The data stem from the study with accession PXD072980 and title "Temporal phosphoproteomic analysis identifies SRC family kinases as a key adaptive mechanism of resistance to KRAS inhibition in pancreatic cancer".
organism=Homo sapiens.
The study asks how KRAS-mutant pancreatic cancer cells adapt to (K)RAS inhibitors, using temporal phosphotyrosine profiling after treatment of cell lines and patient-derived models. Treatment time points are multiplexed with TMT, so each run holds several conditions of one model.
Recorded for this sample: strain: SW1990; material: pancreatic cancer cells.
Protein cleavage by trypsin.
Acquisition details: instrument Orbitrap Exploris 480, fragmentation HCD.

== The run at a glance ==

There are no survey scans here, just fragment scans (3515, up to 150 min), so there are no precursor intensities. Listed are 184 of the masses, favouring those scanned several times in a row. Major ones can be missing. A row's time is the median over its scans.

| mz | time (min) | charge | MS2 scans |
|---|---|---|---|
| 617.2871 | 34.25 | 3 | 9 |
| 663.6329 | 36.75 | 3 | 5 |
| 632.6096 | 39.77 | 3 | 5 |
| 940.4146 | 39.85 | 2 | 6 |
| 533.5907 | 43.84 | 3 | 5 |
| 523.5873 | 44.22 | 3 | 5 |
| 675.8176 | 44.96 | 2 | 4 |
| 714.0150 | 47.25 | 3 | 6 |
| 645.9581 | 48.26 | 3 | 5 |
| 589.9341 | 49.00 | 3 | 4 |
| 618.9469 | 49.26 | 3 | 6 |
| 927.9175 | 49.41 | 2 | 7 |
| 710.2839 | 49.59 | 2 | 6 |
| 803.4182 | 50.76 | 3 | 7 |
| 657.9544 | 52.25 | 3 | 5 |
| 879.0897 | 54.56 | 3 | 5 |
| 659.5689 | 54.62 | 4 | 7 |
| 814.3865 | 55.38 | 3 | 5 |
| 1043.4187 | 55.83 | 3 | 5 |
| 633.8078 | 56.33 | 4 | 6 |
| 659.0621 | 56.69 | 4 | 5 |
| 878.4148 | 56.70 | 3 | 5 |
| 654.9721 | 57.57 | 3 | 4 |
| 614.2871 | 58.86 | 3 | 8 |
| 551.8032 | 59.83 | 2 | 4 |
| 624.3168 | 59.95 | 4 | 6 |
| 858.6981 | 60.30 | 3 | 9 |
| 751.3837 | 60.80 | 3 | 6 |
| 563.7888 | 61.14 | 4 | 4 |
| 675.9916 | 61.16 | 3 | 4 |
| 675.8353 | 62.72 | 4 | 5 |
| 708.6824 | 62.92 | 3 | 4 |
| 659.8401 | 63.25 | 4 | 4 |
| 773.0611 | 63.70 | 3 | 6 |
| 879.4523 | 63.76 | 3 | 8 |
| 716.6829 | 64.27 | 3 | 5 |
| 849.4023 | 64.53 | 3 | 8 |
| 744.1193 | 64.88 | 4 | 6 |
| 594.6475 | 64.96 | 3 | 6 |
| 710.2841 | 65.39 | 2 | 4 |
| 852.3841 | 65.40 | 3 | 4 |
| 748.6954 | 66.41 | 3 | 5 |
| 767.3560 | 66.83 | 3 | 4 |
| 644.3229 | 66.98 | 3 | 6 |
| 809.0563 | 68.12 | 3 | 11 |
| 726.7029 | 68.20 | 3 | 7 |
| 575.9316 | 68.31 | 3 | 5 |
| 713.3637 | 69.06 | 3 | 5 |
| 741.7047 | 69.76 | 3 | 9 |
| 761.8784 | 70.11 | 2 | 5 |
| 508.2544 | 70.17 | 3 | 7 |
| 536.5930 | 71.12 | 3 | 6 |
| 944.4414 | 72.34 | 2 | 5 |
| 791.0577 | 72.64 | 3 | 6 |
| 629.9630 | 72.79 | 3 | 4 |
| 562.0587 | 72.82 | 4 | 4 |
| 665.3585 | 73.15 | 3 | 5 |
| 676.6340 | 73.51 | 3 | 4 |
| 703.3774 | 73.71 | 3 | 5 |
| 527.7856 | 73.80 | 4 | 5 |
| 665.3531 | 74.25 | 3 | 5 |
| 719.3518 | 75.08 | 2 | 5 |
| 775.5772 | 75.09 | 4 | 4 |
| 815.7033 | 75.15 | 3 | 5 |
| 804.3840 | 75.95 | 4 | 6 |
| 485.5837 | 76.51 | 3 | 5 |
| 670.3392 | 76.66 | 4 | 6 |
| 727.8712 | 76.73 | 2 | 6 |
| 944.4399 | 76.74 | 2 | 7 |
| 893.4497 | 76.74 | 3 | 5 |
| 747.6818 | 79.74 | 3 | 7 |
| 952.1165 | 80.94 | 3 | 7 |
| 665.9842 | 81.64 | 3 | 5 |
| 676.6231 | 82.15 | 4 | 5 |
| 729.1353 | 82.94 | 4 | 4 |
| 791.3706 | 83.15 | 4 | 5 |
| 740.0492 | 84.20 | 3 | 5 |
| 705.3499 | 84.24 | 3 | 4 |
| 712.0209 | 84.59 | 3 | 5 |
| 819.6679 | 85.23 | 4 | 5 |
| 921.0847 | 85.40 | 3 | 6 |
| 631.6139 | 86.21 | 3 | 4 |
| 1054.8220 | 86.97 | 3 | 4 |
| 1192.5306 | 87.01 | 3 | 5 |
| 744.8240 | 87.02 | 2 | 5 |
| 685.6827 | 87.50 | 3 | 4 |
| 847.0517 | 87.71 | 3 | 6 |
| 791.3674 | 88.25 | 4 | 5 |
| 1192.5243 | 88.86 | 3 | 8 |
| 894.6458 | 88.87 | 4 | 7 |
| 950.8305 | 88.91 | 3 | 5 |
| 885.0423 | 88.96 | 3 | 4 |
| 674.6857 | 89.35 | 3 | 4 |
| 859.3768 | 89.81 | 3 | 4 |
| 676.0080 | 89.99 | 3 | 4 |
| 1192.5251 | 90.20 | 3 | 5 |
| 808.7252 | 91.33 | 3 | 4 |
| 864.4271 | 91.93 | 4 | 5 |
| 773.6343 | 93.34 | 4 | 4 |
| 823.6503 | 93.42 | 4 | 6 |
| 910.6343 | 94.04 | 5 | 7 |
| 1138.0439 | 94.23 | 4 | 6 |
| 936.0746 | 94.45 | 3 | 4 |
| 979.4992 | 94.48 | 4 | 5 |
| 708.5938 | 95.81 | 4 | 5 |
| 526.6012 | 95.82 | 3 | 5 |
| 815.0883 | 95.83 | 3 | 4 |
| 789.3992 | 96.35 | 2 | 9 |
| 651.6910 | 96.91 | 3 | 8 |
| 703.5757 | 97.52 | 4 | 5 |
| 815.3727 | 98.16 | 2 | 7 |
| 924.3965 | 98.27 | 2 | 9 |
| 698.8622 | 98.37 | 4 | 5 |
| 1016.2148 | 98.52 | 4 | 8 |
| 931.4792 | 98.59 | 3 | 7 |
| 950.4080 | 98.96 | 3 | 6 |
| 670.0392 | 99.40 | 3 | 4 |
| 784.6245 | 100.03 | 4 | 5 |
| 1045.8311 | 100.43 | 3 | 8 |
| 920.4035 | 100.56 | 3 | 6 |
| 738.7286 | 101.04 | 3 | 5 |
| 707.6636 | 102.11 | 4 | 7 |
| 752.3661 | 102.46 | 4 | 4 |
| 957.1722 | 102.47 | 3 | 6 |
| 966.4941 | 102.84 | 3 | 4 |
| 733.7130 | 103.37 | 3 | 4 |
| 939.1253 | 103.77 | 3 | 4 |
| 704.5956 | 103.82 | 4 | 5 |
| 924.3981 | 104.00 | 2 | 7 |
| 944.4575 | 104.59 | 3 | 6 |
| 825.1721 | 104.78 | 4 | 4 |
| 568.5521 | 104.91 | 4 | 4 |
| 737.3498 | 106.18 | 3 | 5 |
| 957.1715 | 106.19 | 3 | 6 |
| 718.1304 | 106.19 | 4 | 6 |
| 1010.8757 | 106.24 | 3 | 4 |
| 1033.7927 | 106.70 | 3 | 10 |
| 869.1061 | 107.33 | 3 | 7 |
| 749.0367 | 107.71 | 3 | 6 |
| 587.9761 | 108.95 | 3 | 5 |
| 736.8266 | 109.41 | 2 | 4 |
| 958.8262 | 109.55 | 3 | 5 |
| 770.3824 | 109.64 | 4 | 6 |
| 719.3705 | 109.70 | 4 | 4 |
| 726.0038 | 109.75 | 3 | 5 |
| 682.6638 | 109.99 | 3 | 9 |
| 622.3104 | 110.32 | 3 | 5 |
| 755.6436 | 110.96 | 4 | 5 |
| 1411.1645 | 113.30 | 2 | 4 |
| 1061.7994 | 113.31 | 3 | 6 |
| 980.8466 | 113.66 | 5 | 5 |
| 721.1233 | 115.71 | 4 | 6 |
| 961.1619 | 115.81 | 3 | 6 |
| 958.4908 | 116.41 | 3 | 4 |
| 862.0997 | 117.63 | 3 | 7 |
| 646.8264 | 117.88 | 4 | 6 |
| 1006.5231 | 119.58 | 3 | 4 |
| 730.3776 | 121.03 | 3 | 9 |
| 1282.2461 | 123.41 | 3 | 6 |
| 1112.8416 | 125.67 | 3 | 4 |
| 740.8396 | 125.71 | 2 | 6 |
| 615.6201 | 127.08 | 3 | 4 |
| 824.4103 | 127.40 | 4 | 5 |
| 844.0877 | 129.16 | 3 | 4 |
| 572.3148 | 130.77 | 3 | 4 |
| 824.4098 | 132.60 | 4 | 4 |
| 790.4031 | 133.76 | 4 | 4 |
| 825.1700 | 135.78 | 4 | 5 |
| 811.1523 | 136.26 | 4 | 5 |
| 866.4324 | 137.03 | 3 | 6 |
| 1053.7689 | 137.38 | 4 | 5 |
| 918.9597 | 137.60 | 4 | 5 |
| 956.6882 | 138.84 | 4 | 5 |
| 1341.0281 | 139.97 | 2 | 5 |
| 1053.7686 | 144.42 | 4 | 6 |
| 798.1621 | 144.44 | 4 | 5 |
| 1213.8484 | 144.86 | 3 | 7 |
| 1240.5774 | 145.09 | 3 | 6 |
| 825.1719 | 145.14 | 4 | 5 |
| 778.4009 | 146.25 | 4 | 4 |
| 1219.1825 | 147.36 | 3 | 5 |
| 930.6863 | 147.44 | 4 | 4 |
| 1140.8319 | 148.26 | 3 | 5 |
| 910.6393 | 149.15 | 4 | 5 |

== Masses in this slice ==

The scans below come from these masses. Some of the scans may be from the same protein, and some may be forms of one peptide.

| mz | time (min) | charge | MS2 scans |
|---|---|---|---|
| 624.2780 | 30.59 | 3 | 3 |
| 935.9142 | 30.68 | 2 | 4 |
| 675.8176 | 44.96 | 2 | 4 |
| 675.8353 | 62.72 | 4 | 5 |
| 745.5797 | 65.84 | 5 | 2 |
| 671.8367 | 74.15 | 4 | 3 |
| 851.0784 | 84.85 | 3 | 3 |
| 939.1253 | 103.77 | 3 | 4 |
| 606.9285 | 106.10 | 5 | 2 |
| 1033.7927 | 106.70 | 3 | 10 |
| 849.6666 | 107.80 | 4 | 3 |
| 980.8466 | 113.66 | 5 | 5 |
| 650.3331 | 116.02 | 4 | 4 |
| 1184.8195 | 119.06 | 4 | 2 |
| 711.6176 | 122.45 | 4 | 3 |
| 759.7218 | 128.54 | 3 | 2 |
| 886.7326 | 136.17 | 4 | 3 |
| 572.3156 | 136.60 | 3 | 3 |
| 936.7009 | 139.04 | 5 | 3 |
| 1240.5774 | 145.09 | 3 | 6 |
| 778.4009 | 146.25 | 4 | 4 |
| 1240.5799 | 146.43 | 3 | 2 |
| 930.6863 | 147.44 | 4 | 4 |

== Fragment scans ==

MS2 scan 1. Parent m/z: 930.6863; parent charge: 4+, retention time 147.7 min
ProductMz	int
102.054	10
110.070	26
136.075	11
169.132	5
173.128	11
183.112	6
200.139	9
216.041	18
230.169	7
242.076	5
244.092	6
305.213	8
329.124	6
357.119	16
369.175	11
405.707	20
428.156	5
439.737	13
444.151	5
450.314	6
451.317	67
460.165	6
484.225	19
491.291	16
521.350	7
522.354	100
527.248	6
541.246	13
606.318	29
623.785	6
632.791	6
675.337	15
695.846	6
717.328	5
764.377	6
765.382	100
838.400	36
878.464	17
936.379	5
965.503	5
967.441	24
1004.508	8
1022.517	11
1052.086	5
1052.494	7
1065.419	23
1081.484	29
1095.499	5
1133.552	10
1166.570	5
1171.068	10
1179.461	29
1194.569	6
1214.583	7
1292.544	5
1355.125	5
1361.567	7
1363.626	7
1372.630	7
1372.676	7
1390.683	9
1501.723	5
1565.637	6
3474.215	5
Call: [+304.2071]-WDS[+79.9663]YENLSADGEVLHTQGPVDGSLY[+79.9663]AK[+304.2071]
Est. probability: 0.99
Peak annotations:
  102.054 Imm-E
  110.070 Imm-H
  136.075 Imm-Y
  216.041 Imm-Y(ph)
  244.092 internal EN
  305.213 whole tag
  329.124 internal LY[+79.9663]-CO
  357.119 internal LY[+79.9663]
  369.175 internal GPVD
  428.156 internal LY[+79.9663]A
  439.737 y4++
  444.151 internal SLY[+79.9663]
  451.317 y1
  491.291 b1
  522.354 y2
  606.318 b2
  675.337 b3-H3PO4
  695.846 y10++
  765.382 y3
  838.400 b4-H3PO4
  878.464 y4
  936.379 b4
  965.503 y5
  967.441 b5-H3PO4
  1004.508 y6-H2O
  1022.517 y6
  1052.494 b16-H3PO4++
  1065.419 b5
  1081.484 b6-H3PO4
  1171.068 y19++
  1179.461 b6
  1194.569 b7-H3PO4
  1214.583 y20++
  1292.544 b7
  1361.567 b8-H2O
  1372.630 b23-H3PO4++
  1372.676 y10-H2O
  1390.683 y10
  1501.723 y11-NH3
  1565.637 b10

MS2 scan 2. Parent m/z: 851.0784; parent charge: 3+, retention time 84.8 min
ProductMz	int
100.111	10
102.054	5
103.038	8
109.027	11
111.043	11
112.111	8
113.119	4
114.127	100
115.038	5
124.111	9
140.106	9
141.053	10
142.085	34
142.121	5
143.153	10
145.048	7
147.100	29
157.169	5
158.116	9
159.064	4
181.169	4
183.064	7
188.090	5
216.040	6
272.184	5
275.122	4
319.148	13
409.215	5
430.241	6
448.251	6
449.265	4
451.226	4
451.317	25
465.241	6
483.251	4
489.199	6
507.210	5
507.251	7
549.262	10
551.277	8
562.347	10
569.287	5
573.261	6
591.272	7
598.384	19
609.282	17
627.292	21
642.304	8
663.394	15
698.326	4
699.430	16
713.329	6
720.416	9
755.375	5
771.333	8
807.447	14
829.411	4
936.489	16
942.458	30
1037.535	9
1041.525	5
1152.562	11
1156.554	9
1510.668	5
Call: [+304.2071]-GSLTGSETDNEDVY[+79.9663]TFK[+304.2071]
Est. probability: 0.99
Peak annotations:
  102.054 Imm-E
  216.040 Imm-Y(ph)
  449.265 b2
  451.317 y1
  562.347 b3
  598.384 y2
  663.394 b4
  699.430 y3
  720.416 b5
  807.447 b6
  936.489 b7
  942.458 y4
  1037.535 b8
  1041.525 y5
  1152.562 b9
  1156.554 y6
  1510.668 b12

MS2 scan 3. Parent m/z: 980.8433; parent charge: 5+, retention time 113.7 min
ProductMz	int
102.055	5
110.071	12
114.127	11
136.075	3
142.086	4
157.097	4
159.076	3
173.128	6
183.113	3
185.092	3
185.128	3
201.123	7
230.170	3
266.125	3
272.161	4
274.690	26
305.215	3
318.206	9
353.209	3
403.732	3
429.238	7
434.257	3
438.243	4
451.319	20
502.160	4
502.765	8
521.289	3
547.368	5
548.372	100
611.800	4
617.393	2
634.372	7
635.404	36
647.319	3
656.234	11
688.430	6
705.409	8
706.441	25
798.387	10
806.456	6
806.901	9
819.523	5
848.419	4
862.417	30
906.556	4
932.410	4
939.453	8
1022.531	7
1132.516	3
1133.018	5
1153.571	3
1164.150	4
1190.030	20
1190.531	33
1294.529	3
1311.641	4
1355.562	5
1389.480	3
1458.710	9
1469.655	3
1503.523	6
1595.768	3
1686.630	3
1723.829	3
Call: [+304.2071]-ESLATSEMSAFHQPGPC[+57.0215]EDPSC[+57.0215]LTHGDYY[+79.9663]DNLSLASPK[+304.2071]
Est. probability: 0.40
Other candidates: [+304.2071]-ESLATSEMSAFHQPGPC[+57.0215]EDPSC[+57.0215]LTHGDY[+79.9663]YDNLSLASPK[+304.2071] (prob. 0.35); [+304.2071]-ESLATSEMSAFHQPGPC[+57.0215]EDPSC[+57.0215]LT[+79.9663]HGDYYDNLSLASPK[+304.2071] (prob. 0.15); [+304.2071]-ESLATSEMSAFHQPGPC[+57.0215]EDPS[+79.9663]C[+57.0215]LTHGDYYDNLSLASPK[+304.2071] (prob. 0.10)
The fragments leave the site open.
Peak annotations (top candidate):
  102.055 Imm-E
  110.071 Imm-H
  136.075 Imm-Y
  157.097 internal PS-CO
  159.076 internal SA
  173.128 internal SL-CO
  183.113 internal SL-H2O
  185.092 internal PS
  185.128 internal LA
  201.123 internal SL
  266.125 internal HQ
  272.161 internal SLA
  274.690 y2++
  305.215 whole tag
  318.206 y3++
  434.257 b1
  451.319 y1
  502.160 internal PC[+57.0215]ED
  521.289 b2
  548.372 y2
  617.393 y3-H2O
  634.372 b3
  635.404 y3
  656.234 internal PGPC[+57.0215]ED
  688.430 y4-H2O
  705.409 b4
  706.441 y4
  798.387 b12++
  806.456 b5
  819.523 y5
  862.417 b13++
  906.556 y6
  939.453 b15++
  1022.531 b7
  1132.516 b18++
  1133.018 b18++ isotope
  1153.571 b8
  1190.030 b19++
  1190.531 b19++ isotope
  1294.529 b31+++
  1311.641 b10
  1458.710 b11
  1595.768 b12
  1723.829 b13

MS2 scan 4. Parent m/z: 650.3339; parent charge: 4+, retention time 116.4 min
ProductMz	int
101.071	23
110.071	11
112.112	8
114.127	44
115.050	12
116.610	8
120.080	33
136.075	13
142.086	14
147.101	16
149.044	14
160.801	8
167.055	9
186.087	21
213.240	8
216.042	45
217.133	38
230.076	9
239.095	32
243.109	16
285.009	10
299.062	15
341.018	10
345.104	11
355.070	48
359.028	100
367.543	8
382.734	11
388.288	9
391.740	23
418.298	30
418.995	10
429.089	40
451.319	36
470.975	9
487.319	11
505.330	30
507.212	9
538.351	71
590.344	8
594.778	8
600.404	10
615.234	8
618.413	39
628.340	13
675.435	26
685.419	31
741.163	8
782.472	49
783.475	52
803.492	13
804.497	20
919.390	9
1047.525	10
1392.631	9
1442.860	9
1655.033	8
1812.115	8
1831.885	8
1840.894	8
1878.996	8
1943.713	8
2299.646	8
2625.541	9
Call: [+304.2071]-LSLGQY[+79.9663]DNDAGGQLPFSK[+304.2071]
Est. probability: 0.99
Peak annotations:
  101.071 Imm-Q
  120.080 Imm-F
  136.075 Imm-Y
  186.087 internal AGG
  216.042 Imm-Y(ph)
  243.109 internal GGQ
  345.104 internal DND
  382.734 y4-H2O++
  391.740 y4++
  418.298 b1
  451.319 y1
  487.319 b2-H2O
  505.330 b2
  538.351 y2
  600.404 b3-H2O
  618.413 b3
  675.435 b4
  685.419 y3
  782.472 y4
  803.492 b5

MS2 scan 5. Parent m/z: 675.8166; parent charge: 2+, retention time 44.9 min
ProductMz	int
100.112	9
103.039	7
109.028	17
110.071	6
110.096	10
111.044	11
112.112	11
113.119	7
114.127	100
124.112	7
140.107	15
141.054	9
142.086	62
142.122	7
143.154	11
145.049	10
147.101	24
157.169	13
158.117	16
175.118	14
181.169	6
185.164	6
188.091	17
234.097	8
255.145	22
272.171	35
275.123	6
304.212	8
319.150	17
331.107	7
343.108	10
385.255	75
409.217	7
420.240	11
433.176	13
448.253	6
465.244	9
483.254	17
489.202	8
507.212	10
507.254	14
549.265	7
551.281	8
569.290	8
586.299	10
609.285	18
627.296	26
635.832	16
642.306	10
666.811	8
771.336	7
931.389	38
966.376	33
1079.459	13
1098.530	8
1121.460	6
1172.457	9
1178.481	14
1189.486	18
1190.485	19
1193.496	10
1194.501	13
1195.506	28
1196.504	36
Call: [+304.2071]-DSTY[+79.9663]DLPR
Est. probability: 0.98
Peak annotations:
  175.118 y1
  255.145 y2-NH3
  272.171 y2
  385.255 y3
  420.240 b1
  483.254 y4-NH3
  666.811 precursor-H2O++
  931.389 y7
  966.376 b5
  1079.459 b6

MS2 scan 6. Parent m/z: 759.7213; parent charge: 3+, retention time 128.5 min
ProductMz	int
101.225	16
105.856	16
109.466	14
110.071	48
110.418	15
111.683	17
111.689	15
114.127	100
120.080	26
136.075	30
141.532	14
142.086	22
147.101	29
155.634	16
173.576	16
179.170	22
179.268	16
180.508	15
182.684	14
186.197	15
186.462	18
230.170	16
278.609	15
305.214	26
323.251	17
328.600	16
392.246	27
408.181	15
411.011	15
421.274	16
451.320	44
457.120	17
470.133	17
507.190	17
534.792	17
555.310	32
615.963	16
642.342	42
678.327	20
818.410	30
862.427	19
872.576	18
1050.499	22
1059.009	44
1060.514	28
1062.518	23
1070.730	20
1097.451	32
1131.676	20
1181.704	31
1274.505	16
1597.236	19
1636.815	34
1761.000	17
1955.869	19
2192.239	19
Call: [+304.2071]-SYSPY[+79.9663]DMLESIRK[+304.2071]
Est. probability: 0.90
Peak annotations:
  136.075 Imm-Y
  305.214 whole tag
  392.246 b1
  451.320 y1
  555.310 b2
  642.342 b3
  818.410 y10++
  1097.451 b6

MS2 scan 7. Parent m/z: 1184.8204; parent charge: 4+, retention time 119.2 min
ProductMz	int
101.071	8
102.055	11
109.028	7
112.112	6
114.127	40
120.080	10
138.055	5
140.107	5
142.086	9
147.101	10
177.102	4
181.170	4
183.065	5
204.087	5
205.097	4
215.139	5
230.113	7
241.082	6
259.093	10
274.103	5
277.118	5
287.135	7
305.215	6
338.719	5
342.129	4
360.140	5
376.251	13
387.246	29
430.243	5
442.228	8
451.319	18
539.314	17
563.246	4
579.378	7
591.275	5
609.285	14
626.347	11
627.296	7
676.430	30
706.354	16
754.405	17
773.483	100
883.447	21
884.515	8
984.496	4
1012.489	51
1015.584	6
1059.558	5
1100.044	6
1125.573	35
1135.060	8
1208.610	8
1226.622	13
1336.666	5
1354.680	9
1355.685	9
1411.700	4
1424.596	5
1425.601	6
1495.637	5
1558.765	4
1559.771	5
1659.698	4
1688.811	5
Call: [+304.2071]-FLSTY[+79.9663]DGAETLC[+57.0215]LEDIYTENVLEVWADVGM[+15.9949]AGPPQK[+304.2071]
Est. probability: 0.50
Other candidates: [+304.2071]-FLSTYDGAETLC[+57.0215]LEDIY[+79.9663]TENVLEVWADVGM[+15.9949]AGPPQK[+304.2071] (prob. 0.05)
The fragments leave the site open.
Peak annotations (top candidate):
  101.071 Imm-Q
  102.055 Imm-E
  120.080 Imm-F
  305.215 whole tag
  338.719 y3++
  387.246 y4++
  451.319 y1
  579.378 y2
  676.430 y3
  773.483 y4
  884.515 y6-NH3
  1559.771 y12-NH3

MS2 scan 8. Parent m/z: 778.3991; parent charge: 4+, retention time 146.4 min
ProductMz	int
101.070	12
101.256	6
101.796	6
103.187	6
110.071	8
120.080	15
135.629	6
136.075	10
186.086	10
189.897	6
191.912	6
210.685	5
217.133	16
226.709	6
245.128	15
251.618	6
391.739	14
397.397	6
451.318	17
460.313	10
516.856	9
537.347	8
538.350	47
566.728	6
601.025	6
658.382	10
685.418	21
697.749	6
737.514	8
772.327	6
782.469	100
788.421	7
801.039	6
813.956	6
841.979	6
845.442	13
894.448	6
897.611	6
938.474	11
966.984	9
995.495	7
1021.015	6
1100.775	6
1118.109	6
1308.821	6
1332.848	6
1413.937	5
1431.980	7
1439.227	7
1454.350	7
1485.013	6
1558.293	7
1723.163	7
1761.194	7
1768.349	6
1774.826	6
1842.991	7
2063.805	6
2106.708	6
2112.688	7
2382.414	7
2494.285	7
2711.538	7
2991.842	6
Relative to scan 4, the neutral mass is about 512.26 Da heavier. The peaks in common include that scan's y1, y2, y3, y4 and y4++.
Call: [+304.2071]-K[+304.2071]LS[+79.9663]LGQY[+79.9663]DNDAGGQLPFSK[+304.2071]
Est. probability: 0.99
Peak annotations:
  101.070 Imm-Q
  120.080 Imm-F
  136.075 Imm-Y
  186.086 internal GQ
  217.133 internal PF-CO
  245.128 internal PF
  391.739 y4++
  451.318 y1
  460.313 b3-H3PO4++
  516.856 b4-H3PO4++
  538.350 y2
  658.382 b6++
  685.418 y3
  737.514 b1
  782.469 y4
  788.421 b8-H3PO4++
  845.442 b9-H3PO4++
  938.474 b11-H3PO4++
  966.984 b12-H3PO4++
  995.495 b13-H3PO4++

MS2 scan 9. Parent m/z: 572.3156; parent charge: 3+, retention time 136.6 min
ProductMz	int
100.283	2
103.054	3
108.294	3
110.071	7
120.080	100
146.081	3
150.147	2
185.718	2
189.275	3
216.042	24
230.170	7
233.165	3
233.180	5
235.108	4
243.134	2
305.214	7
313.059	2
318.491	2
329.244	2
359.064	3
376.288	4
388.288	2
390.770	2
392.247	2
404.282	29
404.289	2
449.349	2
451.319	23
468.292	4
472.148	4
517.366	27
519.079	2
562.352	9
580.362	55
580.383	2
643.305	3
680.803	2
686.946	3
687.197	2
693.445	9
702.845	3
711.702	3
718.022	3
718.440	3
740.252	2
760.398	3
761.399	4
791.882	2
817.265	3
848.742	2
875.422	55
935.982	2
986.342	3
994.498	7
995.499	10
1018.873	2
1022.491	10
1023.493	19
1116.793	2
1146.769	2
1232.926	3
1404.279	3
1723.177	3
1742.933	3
Call: [+304.2071]-VIY[+79.9663]DFIEK[+304.2071]
Est. probability: 0.99
Peak annotations:
  120.080 Imm-F
  216.042 Imm-Y(ph)
  243.134 internal IE
  305.214 whole tag
  359.064 internal Y[+79.9663]D
  376.288 a1
  404.282 b1
  451.319 y1
  472.148 internal IY[+79.9663]D
  517.366 b2
  562.352 y2-H2O
  580.362 y2
  693.445 y3
  760.398 b3
  875.422 b4
  994.498 a5
  1022.491 b5

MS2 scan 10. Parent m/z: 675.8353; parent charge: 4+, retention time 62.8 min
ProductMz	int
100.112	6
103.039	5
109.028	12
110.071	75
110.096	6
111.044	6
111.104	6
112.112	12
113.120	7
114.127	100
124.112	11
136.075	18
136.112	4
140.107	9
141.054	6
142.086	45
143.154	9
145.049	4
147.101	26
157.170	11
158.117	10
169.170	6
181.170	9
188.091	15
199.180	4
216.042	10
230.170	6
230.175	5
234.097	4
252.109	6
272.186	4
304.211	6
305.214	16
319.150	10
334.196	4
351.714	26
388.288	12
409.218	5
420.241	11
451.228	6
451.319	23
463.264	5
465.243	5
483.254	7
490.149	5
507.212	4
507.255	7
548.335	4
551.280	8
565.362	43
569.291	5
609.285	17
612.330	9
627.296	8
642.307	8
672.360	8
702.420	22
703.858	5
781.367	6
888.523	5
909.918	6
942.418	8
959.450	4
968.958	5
Call: [+304.2071]-DM[+15.9949]YDK[+304.2071]EY[+79.9663]YSVHNK[+304.2071]
Est. probability: 0.50
Other candidates: [+304.2071]-DM[+15.9949]YDK[+304.2071]EYY[+79.9663]SVHNK[+304.2071] (prob. 0.35); [+304.2071]-DM[+15.9949]Y[+79.9663]DK[+304.2071]EYYSVHNK[+304.2071] (prob. 0.15)
The fragments leave the site open.
Peak annotations (top candidate):
  110.071 Imm-H
  136.075 Imm-Y
  216.042 Imm-Y(ph)
  305.214 whole tag
  351.714 y3++
  420.241 b1
  451.319 y1
  548.335 y2-NH3
  565.362 y2
  702.420 y3
  703.858 b6++
  781.367 b4-CH4SO
  888.523 y5

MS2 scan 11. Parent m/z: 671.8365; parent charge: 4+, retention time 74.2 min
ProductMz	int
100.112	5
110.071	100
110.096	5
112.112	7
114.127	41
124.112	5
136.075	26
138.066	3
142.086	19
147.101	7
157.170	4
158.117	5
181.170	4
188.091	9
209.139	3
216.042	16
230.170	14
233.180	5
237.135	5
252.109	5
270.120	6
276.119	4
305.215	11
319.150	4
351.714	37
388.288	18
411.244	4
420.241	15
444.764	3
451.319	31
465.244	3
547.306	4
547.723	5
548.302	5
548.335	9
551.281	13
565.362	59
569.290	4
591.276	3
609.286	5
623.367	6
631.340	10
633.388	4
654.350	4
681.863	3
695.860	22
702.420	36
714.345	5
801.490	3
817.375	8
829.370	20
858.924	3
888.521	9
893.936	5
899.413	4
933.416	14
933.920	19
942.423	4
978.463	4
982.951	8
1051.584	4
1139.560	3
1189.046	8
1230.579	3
Call: [+304.2071]-DMYDK[+304.2071]EY[+79.9663]YSVHNK[+304.2071]
Est. probability: 0.98
Peak annotations:
  110.071 Imm-H
  136.075 Imm-Y
  209.139 internal VH-CO
  216.042 Imm-Y(ph)
  237.135 internal VH
  252.109 internal HN
  305.215 whole tag
  351.714 y3++
  420.241 b1
  444.764 y5++
  451.319 y1
  548.335 y2-NH3
  551.281 b2
  565.362 y2
  631.340 b5++
  695.860 b6++
  702.420 y3
  714.345 b3
  801.490 y4
  817.375 b7++
  829.370 b4
  888.521 y5
  933.416 b9-H2O++
  933.920 b9-H2O++ isotope
  942.423 b9++
  982.951 b10-H2O++
  1051.584 y6

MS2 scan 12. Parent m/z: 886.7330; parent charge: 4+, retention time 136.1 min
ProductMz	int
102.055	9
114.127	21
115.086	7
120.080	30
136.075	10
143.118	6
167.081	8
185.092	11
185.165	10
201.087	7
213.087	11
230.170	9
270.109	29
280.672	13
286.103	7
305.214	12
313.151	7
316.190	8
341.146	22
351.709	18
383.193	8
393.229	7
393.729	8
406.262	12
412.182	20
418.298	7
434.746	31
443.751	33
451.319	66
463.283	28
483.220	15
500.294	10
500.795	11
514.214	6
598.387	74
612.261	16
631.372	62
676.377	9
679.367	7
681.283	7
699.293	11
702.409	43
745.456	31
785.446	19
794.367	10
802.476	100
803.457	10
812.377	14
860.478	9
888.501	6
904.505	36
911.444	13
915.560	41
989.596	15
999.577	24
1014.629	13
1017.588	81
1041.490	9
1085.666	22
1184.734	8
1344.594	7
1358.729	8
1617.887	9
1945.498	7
Call: [+304.2071]-TGPAATTLPDGAAAESLVESSEVAVIGFFK[+304.2071]
Est. probability: 0.99
Peak annotations:
  102.055 Imm-E
  120.080 Imm-F
  185.092 internal PD-CO
  201.087 internal AE
  213.087 internal PD
  270.109 internal PDG
  305.214 whole tag
  341.146 internal PDGA
  383.193 internal LPDG
  393.229 y4-NH3++
  406.262 b1
  412.182 internal PDGAA
  451.319 y1
  463.283 b2
  483.220 internal PDGAAA
  598.387 y2
  631.372 b4
  702.409 b5
  745.456 y3
  785.446 b6-H2O
  802.476 y4
  803.457 b6
  904.505 b7
  915.560 y5
  989.596 a8
  999.577 b8-H2O
  1014.629 y6
  1017.588 b8
  1085.666 y7
  1184.734 y8

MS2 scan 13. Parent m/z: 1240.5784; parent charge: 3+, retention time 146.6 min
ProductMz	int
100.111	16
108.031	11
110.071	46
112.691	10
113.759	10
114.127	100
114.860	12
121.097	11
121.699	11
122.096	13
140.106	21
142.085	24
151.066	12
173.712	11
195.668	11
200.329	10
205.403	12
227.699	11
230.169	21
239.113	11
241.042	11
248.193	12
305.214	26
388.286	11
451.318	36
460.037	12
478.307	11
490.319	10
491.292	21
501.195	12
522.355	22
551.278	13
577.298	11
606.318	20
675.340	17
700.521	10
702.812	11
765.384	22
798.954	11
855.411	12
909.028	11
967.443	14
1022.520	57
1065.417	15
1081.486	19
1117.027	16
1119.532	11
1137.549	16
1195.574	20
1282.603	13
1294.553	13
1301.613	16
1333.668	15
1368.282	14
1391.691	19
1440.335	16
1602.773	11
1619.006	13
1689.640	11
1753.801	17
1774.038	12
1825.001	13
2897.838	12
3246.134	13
The same neutral mass as scan 1, in a different charge state. Shared peaks include scan 1's b1, b2, b5, y1, y2, y3 and y6.
Call: [+304.2071]-WDS[+79.9663]YENLSADGEVLHTQGPVDGSLY[+79.9663]AK[+304.2071]
Est. probability: 0.90
Peak annotations:
  110.071 Imm-H
  305.214 whole tag
  451.318 y1
  491.292 b1
  522.355 y2
  606.318 b2
  675.340 b3-H3PO4
  765.384 y3
  967.443 b5-H3PO4
  1022.520 y6
  1065.417 b5
  1081.486 b6-H3PO4
  1119.532 y7-H2O
  1137.549 y7
  1333.668 y9
  1602.773 y12-NH3

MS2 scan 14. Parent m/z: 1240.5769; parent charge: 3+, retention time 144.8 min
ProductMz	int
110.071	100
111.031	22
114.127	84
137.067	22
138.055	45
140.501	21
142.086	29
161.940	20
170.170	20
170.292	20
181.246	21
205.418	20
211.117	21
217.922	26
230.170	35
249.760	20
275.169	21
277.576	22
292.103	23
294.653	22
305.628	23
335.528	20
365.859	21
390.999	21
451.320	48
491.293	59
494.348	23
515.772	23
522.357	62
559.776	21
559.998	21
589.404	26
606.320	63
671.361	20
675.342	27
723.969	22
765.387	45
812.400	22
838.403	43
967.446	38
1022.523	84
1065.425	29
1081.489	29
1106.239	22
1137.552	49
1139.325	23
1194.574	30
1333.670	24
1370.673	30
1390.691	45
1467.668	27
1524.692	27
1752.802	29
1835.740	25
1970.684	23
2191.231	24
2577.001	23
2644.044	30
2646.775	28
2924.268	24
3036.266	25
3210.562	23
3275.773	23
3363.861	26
The same precursor as scan 13, but 2 min earlier. Recurring here: scan 13's b2, b5, y1, y2, y3, y6, y7 and y9.
Call: [+304.2071]-WDS[+79.9663]YENLSADGEVLHTQGPVDGSLY[+79.9663]AK[+304.2071]
Est. probability: 0.99
Peak annotations:
  110.071 Imm-H
  451.320 y1
  491.293 b1
  522.357 y2
  606.320 b2
  675.342 b3-H3PO4
  765.387 y3
  838.403 b4-H3PO4
  967.446 b5-H3PO4
  1022.523 y6
  1065.425 b5
  1081.489 b6-H3PO4
  1137.552 y7
  1194.574 b7-H3PO4
  1333.670 y9
  1390.691 y10
  1467.668 b10-H3PO4
  1524.692 b11-H3PO4
  1752.802 b13-H3PO4

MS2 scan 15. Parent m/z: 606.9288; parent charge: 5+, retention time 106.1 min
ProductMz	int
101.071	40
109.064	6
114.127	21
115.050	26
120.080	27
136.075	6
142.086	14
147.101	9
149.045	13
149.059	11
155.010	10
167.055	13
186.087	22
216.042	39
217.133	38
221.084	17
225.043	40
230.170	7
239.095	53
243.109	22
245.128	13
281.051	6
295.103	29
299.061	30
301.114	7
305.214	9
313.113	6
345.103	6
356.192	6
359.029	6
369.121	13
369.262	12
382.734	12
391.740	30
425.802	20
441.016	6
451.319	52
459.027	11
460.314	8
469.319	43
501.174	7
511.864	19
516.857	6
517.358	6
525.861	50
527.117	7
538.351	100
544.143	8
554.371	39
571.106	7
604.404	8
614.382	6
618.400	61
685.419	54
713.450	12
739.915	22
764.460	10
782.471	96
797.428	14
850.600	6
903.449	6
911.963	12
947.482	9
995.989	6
Against scan 8, this peptide measures about 79.96 Da lighter. Shared peaks include scan 8's y1, y2, y3, y4 and y4++. Shifted by that mass, divided by the ion's charge: that scan's b6++ to 618.400.
Call: [+304.2071]-K[+304.2071]LSLGQY[+79.9663]DNDAGGQLPFSK[+304.2071]
Est. probability: 0.99
Peak annotations:
  101.071 Imm-Q
  115.050 internal GG
  120.080 Imm-F
  136.075 Imm-Y
  186.087 internal GQ
  216.042 Imm-Y(ph)
  217.133 internal PF-CO
  243.109 internal GGQ
  245.128 internal PF
  301.114 internal NDA
  305.214 whole tag
  345.103 internal DND
  356.192 internal GGQL
  369.262 b1++
  382.734 y4-H2O++
  391.740 y4++
  425.802 b2++
  451.319 y1
  460.314 b3-H2O++
  469.319 b3++
  516.857 b4-H2O++
  517.358 b4-H2O++ isotope
  525.861 b4++
  538.351 y2
  544.143 internal GQY[+79.9663]D
  554.371 b5++
  618.400 b6++
  685.419 y3
  739.915 b7++
  764.460 y4-H2O
  782.471 y4
  797.428 b8++
  850.600 b2
  903.449 b10-NH3++
  911.963 b10++
  947.482 b11++
  995.989 b13-NH3++

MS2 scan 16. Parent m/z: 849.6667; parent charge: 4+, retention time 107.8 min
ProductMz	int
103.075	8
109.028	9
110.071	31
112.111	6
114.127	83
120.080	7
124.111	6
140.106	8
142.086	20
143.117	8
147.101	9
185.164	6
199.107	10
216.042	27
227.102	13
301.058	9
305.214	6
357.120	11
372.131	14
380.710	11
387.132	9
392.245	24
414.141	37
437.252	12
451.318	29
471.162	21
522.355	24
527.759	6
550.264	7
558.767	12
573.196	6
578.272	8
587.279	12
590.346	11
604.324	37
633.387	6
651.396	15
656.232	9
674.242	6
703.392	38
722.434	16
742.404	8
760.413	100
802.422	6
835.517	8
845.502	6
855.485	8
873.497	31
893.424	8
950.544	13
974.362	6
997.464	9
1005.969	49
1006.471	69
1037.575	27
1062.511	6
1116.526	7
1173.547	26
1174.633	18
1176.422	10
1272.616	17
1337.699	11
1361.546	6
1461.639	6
Call: [+304.2071]-SPDVGLY[+79.9663]GVIPEC[+57.0215]GETYHSDLAEAK[+304.2071]
Est. probability: 0.99
Peak annotations:
  110.071 Imm-H
  199.107 internal PE-CO
  216.042 Imm-Y(ph)
  227.102 internal PE
  301.058 internal Y[+79.9663]G
  305.214 whole tag
  357.120 internal LY[+79.9663]
  387.132 internal PEC[+57.0215]
  392.245 b1
  414.141 internal GLY[+79.9663]
  451.318 y1
  471.162 internal GLY[+79.9663]G
  522.355 y2
  573.196 internal PEC[+57.0215]GE
  604.324 b3
  633.387 y3-H2O
  651.396 y3
  674.242 internal PEC[+57.0215]GET
  703.392 b4
  722.434 y4
  742.404 b5-H2O
  760.413 b5
  835.517 y5
  845.502 a6
  855.485 b6-H2O
  873.497 b6
  950.544 y6
  997.464 y15-NH3++
  1005.969 y15++
  1006.471 y15++ isotope
  1037.575 y7
  1062.511 y16++
  1116.526 b7
  1173.547 b8
  1174.633 y8
  1272.616 b9
  1337.699 y9

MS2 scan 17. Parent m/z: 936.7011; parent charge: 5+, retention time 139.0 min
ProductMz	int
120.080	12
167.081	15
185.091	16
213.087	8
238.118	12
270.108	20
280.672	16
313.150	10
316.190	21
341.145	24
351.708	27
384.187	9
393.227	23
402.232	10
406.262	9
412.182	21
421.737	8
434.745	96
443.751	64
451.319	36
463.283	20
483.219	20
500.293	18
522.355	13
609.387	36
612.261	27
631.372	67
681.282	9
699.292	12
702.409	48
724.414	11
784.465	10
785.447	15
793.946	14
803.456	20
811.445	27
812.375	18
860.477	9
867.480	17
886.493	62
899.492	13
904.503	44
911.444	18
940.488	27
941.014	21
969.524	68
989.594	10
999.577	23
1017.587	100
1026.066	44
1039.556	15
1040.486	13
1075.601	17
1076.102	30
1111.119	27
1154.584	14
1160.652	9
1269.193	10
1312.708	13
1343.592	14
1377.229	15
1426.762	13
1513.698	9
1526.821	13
Relative to scan 12, this peptide measures about 1135.57 Da heavier. Shared peaks include scan 12's b1, b2, b4, b5, b6, b7, b8 and y1.
Call: [+304.2071]-TGPAATTLPDGAAAESLVESSEVAVIGFFK[+304.2071]DVESDSAK[+304.2071]
Est. probability: 0.99
Peak annotations:
  120.080 Imm-F
  185.091 internal PD-CO
  213.087 internal PD
  270.108 internal PDG
  341.145 internal PDGA
  406.262 b1
  412.182 internal PDGAA
  451.319 y1
  463.283 b2
  483.219 internal PDGAAA
  522.355 y2
  609.387 y3
  631.372 b4
  702.409 b5
  724.414 y4
  784.465 internal GFFK[+304.2071]
  785.447 b6-H2O
  793.946 y9++
  803.456 b6
  811.445 y5
  867.480 y10++
  886.493 b7-H2O
  904.503 b7
  940.488 y6
  941.014 y11++
  969.524 y12++
  989.594 a8
  999.577 b8-H2O
  1017.587 b8
  1026.066 y13++
  1039.556 y7
  1075.601 y14++
  1076.102 y14++ isotope
  1111.119 y15++
  1154.584 y8
  1160.652 y16++

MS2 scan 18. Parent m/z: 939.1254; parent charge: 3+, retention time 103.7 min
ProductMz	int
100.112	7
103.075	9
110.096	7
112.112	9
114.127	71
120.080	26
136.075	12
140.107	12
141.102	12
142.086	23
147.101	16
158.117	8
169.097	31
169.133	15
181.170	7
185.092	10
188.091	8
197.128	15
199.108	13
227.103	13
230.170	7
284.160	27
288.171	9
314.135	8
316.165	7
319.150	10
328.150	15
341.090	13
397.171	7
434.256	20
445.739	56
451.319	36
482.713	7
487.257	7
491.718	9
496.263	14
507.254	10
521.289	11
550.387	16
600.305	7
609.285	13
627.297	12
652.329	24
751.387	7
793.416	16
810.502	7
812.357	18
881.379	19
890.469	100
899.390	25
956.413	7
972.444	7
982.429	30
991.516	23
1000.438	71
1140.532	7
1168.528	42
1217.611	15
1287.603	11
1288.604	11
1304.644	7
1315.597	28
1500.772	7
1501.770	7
Call: [+304.2071]-ESMC[+57.0215]STPAFPVSPETPY[+79.9663]VK[+304.2071]
Est. probability: 0.99
Peak annotations:
  120.080 Imm-F
  136.075 Imm-Y
  141.102 internal PA-CO
  169.097 internal PA
  169.133 internal PV-CO
  185.092 internal SP
  197.128 internal PV
  199.108 internal TP
  227.103 internal PE
  284.160 internal PVS
  314.135 internal SPE
  316.165 internal PAF
  328.150 internal PET
  341.090 internal PY[+79.9663]
  434.256 b1
  445.739 y4++
  451.319 y1
  487.257 y5-H2O++
  496.263 y5++
  521.289 b2
  550.387 y2
  600.305 y7-H2O++
  652.329 b3
  793.416 y3
  812.357 b4
  881.379 b5-H2O
  890.469 y4
  899.390 b5
  972.444 a6
  982.429 b6-H2O
  991.516 y5
  1000.438 b6
  1140.532 a8
  1168.528 b8
  1217.611 y7
  1287.603 a9
  1288.604 a9 isotope
  1304.644 y8
  1315.597 b9
  1500.772 y10
  1501.770 y10 isotope

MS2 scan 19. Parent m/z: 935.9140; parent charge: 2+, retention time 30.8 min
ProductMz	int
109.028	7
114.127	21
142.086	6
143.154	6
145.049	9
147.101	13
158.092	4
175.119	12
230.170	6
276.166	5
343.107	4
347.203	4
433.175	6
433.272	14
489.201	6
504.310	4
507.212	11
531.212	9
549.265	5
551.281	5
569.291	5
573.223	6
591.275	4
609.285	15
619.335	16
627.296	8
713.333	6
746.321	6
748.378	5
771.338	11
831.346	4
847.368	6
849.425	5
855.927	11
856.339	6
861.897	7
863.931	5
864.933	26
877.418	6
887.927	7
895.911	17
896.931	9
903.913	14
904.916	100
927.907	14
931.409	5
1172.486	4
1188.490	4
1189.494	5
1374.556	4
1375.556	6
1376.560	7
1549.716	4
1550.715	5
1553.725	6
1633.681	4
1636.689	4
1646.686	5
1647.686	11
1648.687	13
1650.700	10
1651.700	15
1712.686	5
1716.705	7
Call: [+304.2071]-QADEEM[+15.9949]TGY[+79.9663]VATR
Est. probability: 0.90
Peak annotations:
  158.092 y1-NH3
  175.119 y1
  276.166 y2
  347.203 y3
  433.272 b1
  504.310 b2
  619.335 b3
  746.321 y6
  748.378 b4
  847.368 y7
  849.425 a5
  877.418 b5
  903.913 precursor-CH4SO++
  1188.490 y10-CH4SO
  1189.494 y10-CH4SO isotope
  1374.556 y12-CH4SO
  1375.556 y12-CH4SO isotope
  1376.560 y12-CH4SO 2nd isotope

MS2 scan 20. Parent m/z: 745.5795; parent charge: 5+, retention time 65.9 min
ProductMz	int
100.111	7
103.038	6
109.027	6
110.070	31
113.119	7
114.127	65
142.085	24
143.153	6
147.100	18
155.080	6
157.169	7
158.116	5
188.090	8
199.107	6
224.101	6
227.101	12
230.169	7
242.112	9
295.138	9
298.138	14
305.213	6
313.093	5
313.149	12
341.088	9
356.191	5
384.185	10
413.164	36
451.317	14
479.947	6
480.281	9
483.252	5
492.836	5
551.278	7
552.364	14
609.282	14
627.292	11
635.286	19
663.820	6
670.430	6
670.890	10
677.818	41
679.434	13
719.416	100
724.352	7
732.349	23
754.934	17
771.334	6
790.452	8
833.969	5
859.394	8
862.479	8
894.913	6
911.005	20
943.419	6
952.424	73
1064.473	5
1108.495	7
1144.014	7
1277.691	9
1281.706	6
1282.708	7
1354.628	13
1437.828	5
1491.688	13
Call: [+304.2071]-YC[+57.0215]RPESQEHPEADPGSAAPY[+79.9663]LK[+304.2071]TK[+304.2071]
Est. probability: 0.99
Peak annotations:
  110.070 Imm-H
  155.080 internal PG
  199.107 internal PE-CO
  224.101 internal PGS-H2O
  227.101 internal PE
  242.112 internal PGS
  298.138 internal PEA
  305.213 whole tag
  313.093 internal PY[+79.9663]-CO
  313.149 internal PGSA
  341.088 internal PY[+79.9663]
  384.185 internal PGSAA
  413.164 internal PEAD
  451.317 y1
  479.947 y6+++
  480.281 y6+++ isotope
  492.836 y3++
  552.364 y2
  635.286 b13+++
  670.890 y5++
  677.818 b8++
  719.416 y6++
  754.934 y7++
  790.452 y8++
  833.969 y9++
  859.394 b11++
  862.479 y10++
  894.913 b12++
  911.005 y11++
  943.419 b13-H2O++
  952.424 b13++
  1064.473 b16-NH3++
  1108.495 b17++
  1144.014 b18++
  1354.628 b8
  1437.828 y6
  1491.688 b9

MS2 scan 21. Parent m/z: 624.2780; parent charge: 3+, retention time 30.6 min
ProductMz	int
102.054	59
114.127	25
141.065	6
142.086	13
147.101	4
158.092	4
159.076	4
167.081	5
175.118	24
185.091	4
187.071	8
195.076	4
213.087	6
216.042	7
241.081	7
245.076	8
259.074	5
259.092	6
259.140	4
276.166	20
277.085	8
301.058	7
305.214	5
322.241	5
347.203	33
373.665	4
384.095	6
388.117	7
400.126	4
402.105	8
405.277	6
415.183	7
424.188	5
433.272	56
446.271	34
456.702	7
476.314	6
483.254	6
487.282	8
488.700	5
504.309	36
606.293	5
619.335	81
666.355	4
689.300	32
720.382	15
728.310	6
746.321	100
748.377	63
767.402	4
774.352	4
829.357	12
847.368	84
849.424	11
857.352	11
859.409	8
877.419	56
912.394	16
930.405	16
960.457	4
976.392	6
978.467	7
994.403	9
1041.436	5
The same neutral mass as scan 19, in a different charge state and at about the same time. Recurring here: that scan's b3, b4, b5, y1, y2, y3, y6 and y7.
Call: [+304.2071]-QADEEM[+15.9949]TGY[+79.9663]VATR
Est. probability: 0.99
Peak annotations:
  102.054 Imm-E
  141.065 internal TG-H2O
  158.092 y1-NH3
  159.076 internal TG
  175.118 y1
  187.071 internal AD
  216.042 Imm-Y(ph)
  241.081 internal EE-H2O
  245.076 internal DE
  259.074 internal EM[+15.9949]-H2O
  259.092 internal EE
  259.140 y2-NH3
  276.166 y2
  277.085 internal EM[+15.9949]
  301.058 internal GY[+79.9663]
  305.214 whole tag
  347.203 y3
  373.665 y6++
  384.095 internal TGY[+79.9663]-H2O
  400.126 internal GY[+79.9663]V
  402.105 internal TGY[+79.9663]
  405.277 a1
  415.183 y7-H2O++
  424.188 y7++
  433.272 b1
  446.271 y4
  476.314 a2
  487.282 b2-NH3
  488.700 y8-H2O++
  504.309 b2
  619.335 b3
  689.300 y5
  720.382 a4
  728.310 y6-H2O
  746.321 y6
  748.377 b4
  829.357 y7-H2O
  847.368 y7
  849.424 a5
  859.409 b5-H2O
  877.419 b5
  930.405 y8-CH4SO
  960.457 b6-CH4SO
  976.392 y8-H2O
  994.403 y8

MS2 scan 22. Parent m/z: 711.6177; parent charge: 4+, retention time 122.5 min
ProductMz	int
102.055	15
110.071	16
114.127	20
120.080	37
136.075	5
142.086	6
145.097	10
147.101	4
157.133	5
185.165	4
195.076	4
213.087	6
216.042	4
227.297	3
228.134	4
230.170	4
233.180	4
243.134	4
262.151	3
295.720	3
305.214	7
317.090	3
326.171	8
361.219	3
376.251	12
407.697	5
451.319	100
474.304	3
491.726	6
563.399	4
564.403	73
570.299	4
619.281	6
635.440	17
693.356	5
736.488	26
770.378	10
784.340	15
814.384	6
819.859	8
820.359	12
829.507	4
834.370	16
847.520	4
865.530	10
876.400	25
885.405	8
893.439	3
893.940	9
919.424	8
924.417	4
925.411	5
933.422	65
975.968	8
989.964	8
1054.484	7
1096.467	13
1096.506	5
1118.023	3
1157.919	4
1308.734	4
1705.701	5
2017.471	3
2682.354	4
Call: [+304.2071]-AY[+79.9663]TNFDAERDALNIETAIK[+304.2071]
Est. probability: 0.99
Peak annotations:
  102.055 Imm-E
  120.080 Imm-F
  136.075 Imm-Y
  216.042 Imm-Y(ph)
  228.134 internal LN
  243.134 internal IE
  305.214 whole tag
  376.251 b1
  451.319 y1
  564.403 y2
  619.281 b2
  635.440 y3
  736.488 y4
  784.340 b10++
  819.859 b11++
  820.359 b11++ isotope
  834.370 b4
  847.520 y5-H2O
  865.530 y5
  876.400 b12++
  924.417 b13-H2O++
  933.422 b13++
  989.964 b14++
  1054.484 b15++
  1096.467 b6

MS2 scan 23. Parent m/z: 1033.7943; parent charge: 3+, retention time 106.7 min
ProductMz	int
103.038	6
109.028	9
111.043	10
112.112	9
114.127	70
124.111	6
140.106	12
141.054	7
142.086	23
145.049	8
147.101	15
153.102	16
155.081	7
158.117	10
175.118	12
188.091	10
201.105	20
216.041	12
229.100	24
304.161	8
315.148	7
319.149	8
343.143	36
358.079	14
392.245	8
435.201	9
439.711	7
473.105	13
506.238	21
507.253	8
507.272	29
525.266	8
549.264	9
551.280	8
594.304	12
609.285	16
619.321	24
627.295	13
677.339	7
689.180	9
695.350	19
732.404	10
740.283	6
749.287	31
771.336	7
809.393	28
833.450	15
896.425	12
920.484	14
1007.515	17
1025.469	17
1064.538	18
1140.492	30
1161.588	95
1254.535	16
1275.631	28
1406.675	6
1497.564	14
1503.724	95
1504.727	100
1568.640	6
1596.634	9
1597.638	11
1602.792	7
Call: [+304.2071]-SDSTNSEDNY[+79.9663]VPMNPGSSTLLAMER
Est. probability: 0.99
Peak annotations:
  155.081 internal PG
  175.118 y1
  201.105 internal PM-CO
  216.041 Imm-Y(ph)
  229.100 internal PM
  304.161 y2
  343.143 internal PMN
  358.079 internal NY[+79.9663]
  392.245 b1
  435.201 y3
  473.105 internal DNY[+79.9663]
  506.238 y4
  507.272 b2
  594.304 b3
  619.321 y5
  677.339 b4-H2O
  695.350 b4
  732.404 y6
  809.393 b5
  833.450 y7
  896.425 b6
  920.484 y8
  1007.515 y9
  1025.469 b7
  1064.538 y10
  1140.492 b8
  1161.588 y11
  1254.535 b9
  1275.631 y12
  1406.675 y13
  1497.564 b10
  1503.724 y14
  1504.727 y14 isotope
  1568.640 a11
  1596.634 b11
  1597.638 b11 isotope
  1602.792 y15

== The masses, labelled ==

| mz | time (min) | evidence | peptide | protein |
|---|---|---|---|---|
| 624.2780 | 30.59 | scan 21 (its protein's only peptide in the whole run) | [+304.2071]-QADEEM[+15.9949]TGY[+79.9663]VATR | MAPK11 (rests on one peptide) |
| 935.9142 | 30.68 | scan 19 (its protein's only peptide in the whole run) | [+304.2071]-QADEEM[+15.9949]TGY[+79.9663]VATR | MAPK11 (rests on one peptide) |
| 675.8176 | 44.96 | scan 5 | [+304.2071]-DSTY[+79.9663]DLPR | GAB2 |
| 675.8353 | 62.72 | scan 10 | [+304.2071]-DM[+15.9949]YDK[+304.2071]EY[+79.9663]YSVHNK[+304.2071] (site uncertain) | MET |
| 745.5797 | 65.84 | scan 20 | [+304.2071]-YC[+57.0215]RPESQEHPEADPGSAAPY[+79.9663]LK[+304.2071]TK[+304.2071] | STAT3 |
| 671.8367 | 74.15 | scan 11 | [+304.2071]-DMYDK[+304.2071]EY[+79.9663]YSVHNK[+304.2071] | MET |
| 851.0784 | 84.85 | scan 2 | [+304.2071]-GSLTGSETDNEDVY[+79.9663]TFK[+304.2071] | GAB2 |
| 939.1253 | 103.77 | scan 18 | [+304.2071]-ESMC[+57.0215]STPAFPVSPETPY[+79.9663]VK[+304.2071] | TNS3 |
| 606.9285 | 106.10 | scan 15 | [+304.2071]-K[+304.2071]LSLGQY[+79.9663]DNDAGGQLPFSK[+304.2071] | TNS3 |
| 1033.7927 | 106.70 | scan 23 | [+304.2071]-SDSTNSEDNY[+79.9663]VPMNPGSSTLLAMER | GAB2 |
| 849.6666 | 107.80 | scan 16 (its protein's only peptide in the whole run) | [+304.2071]-SPDVGLY[+79.9663]GVIPEC[+57.0215]GETYHSDLAEAK[+304.2071] | IQGAP1 (rests on one peptide) |
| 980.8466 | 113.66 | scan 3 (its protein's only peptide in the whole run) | [+304.2071]-ESLATSEMSAFHQPGPC[+57.0215]EDPSC[+57.0215]LTHGDYY[+79.9663]DNLSLASPK[+304.2071] (site uncertain) | LIMD1 (rests on one peptide) |
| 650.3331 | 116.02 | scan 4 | [+304.2071]-LSLGQY[+79.9663]DNDAGGQLPFSK[+304.2071] | TNS3 |
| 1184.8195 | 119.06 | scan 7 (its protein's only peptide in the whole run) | [+304.2071]-FLSTY[+79.9663]DGAETLC[+57.0215]LEDIYTENVLEVWADVGM[+15.9949]AGPPQK[+304.2071] (only a guess) | NOD2, if the peptide is right (rests on one peptide) |
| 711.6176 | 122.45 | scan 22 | [+304.2071]-AY[+79.9663]TNFDAERDALNIETAIK[+304.2071] | ANXA2 (or a close relative) |
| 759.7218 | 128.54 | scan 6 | [+304.2071]-SYSPY[+79.9663]DMLESIRK[+304.2071] | ANXA2 (or a close relative) |
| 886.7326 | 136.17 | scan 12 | [+304.2071]-TGPAATTLPDGAAAESLVESSEVAVIGFFK[+304.2071] | P4HB |
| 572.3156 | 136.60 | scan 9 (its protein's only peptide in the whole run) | [+304.2071]-VIY[+79.9663]DFIEK[+304.2071] | WASL (rests on one peptide) |
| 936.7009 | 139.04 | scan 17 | [+304.2071]-TGPAATTLPDGAAAESLVESSEVAVIGFFK[+304.2071]DVESDSAK[+304.2071] | P4HB |
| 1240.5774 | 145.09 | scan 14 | [+304.2071]-WDS[+79.9663]YENLSADGEVLHTQGPVDGSLY[+79.9663]AK[+304.2071] | TNS3 |
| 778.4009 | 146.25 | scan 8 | [+304.2071]-K[+304.2071]LS[+79.9663]LGQY[+79.9663]DNDAGGQLPFSK[+304.2071] | TNS3 |
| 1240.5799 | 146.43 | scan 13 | [+304.2071]-WDS[+79.9663]YENLSADGEVLHTQGPVDGSLY[+79.9663]AK[+304.2071] | TNS3 |
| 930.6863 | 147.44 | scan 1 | [+304.2071]-WDS[+79.9663]YENLSADGEVLHTQGPVDGSLY[+79.9663]AK[+304.2071] | TNS3 |

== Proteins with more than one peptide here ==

- Scans 1, 4, 8, 13, 14, 15 and 18: 4 peptides of Tensin-3 (TNS3, Q68CZ2). These scans cover residues 330-356, 774-792 and 839-857 of its 1445 residues.
- Scans 2, 5 and 23: 3 peptides of GRB2-associated-binding protein 2 (GAB2, Q9UQC2). These scans cover residues 263-270, 280-296 and 443-467 of its 676 residues.
- Scans 6 and 22: 2 peptides of Annexin A2 (ANXA2, P07355). These scans cover residues 29-47 and 234-246 of its 339 residues. Each could also come from a close relative.
- Scans 12 and 17: 2 peptides of Protein disulfide-isomerase (P4HB, P07237). These scans cover residues 133-170 of its 508 residues.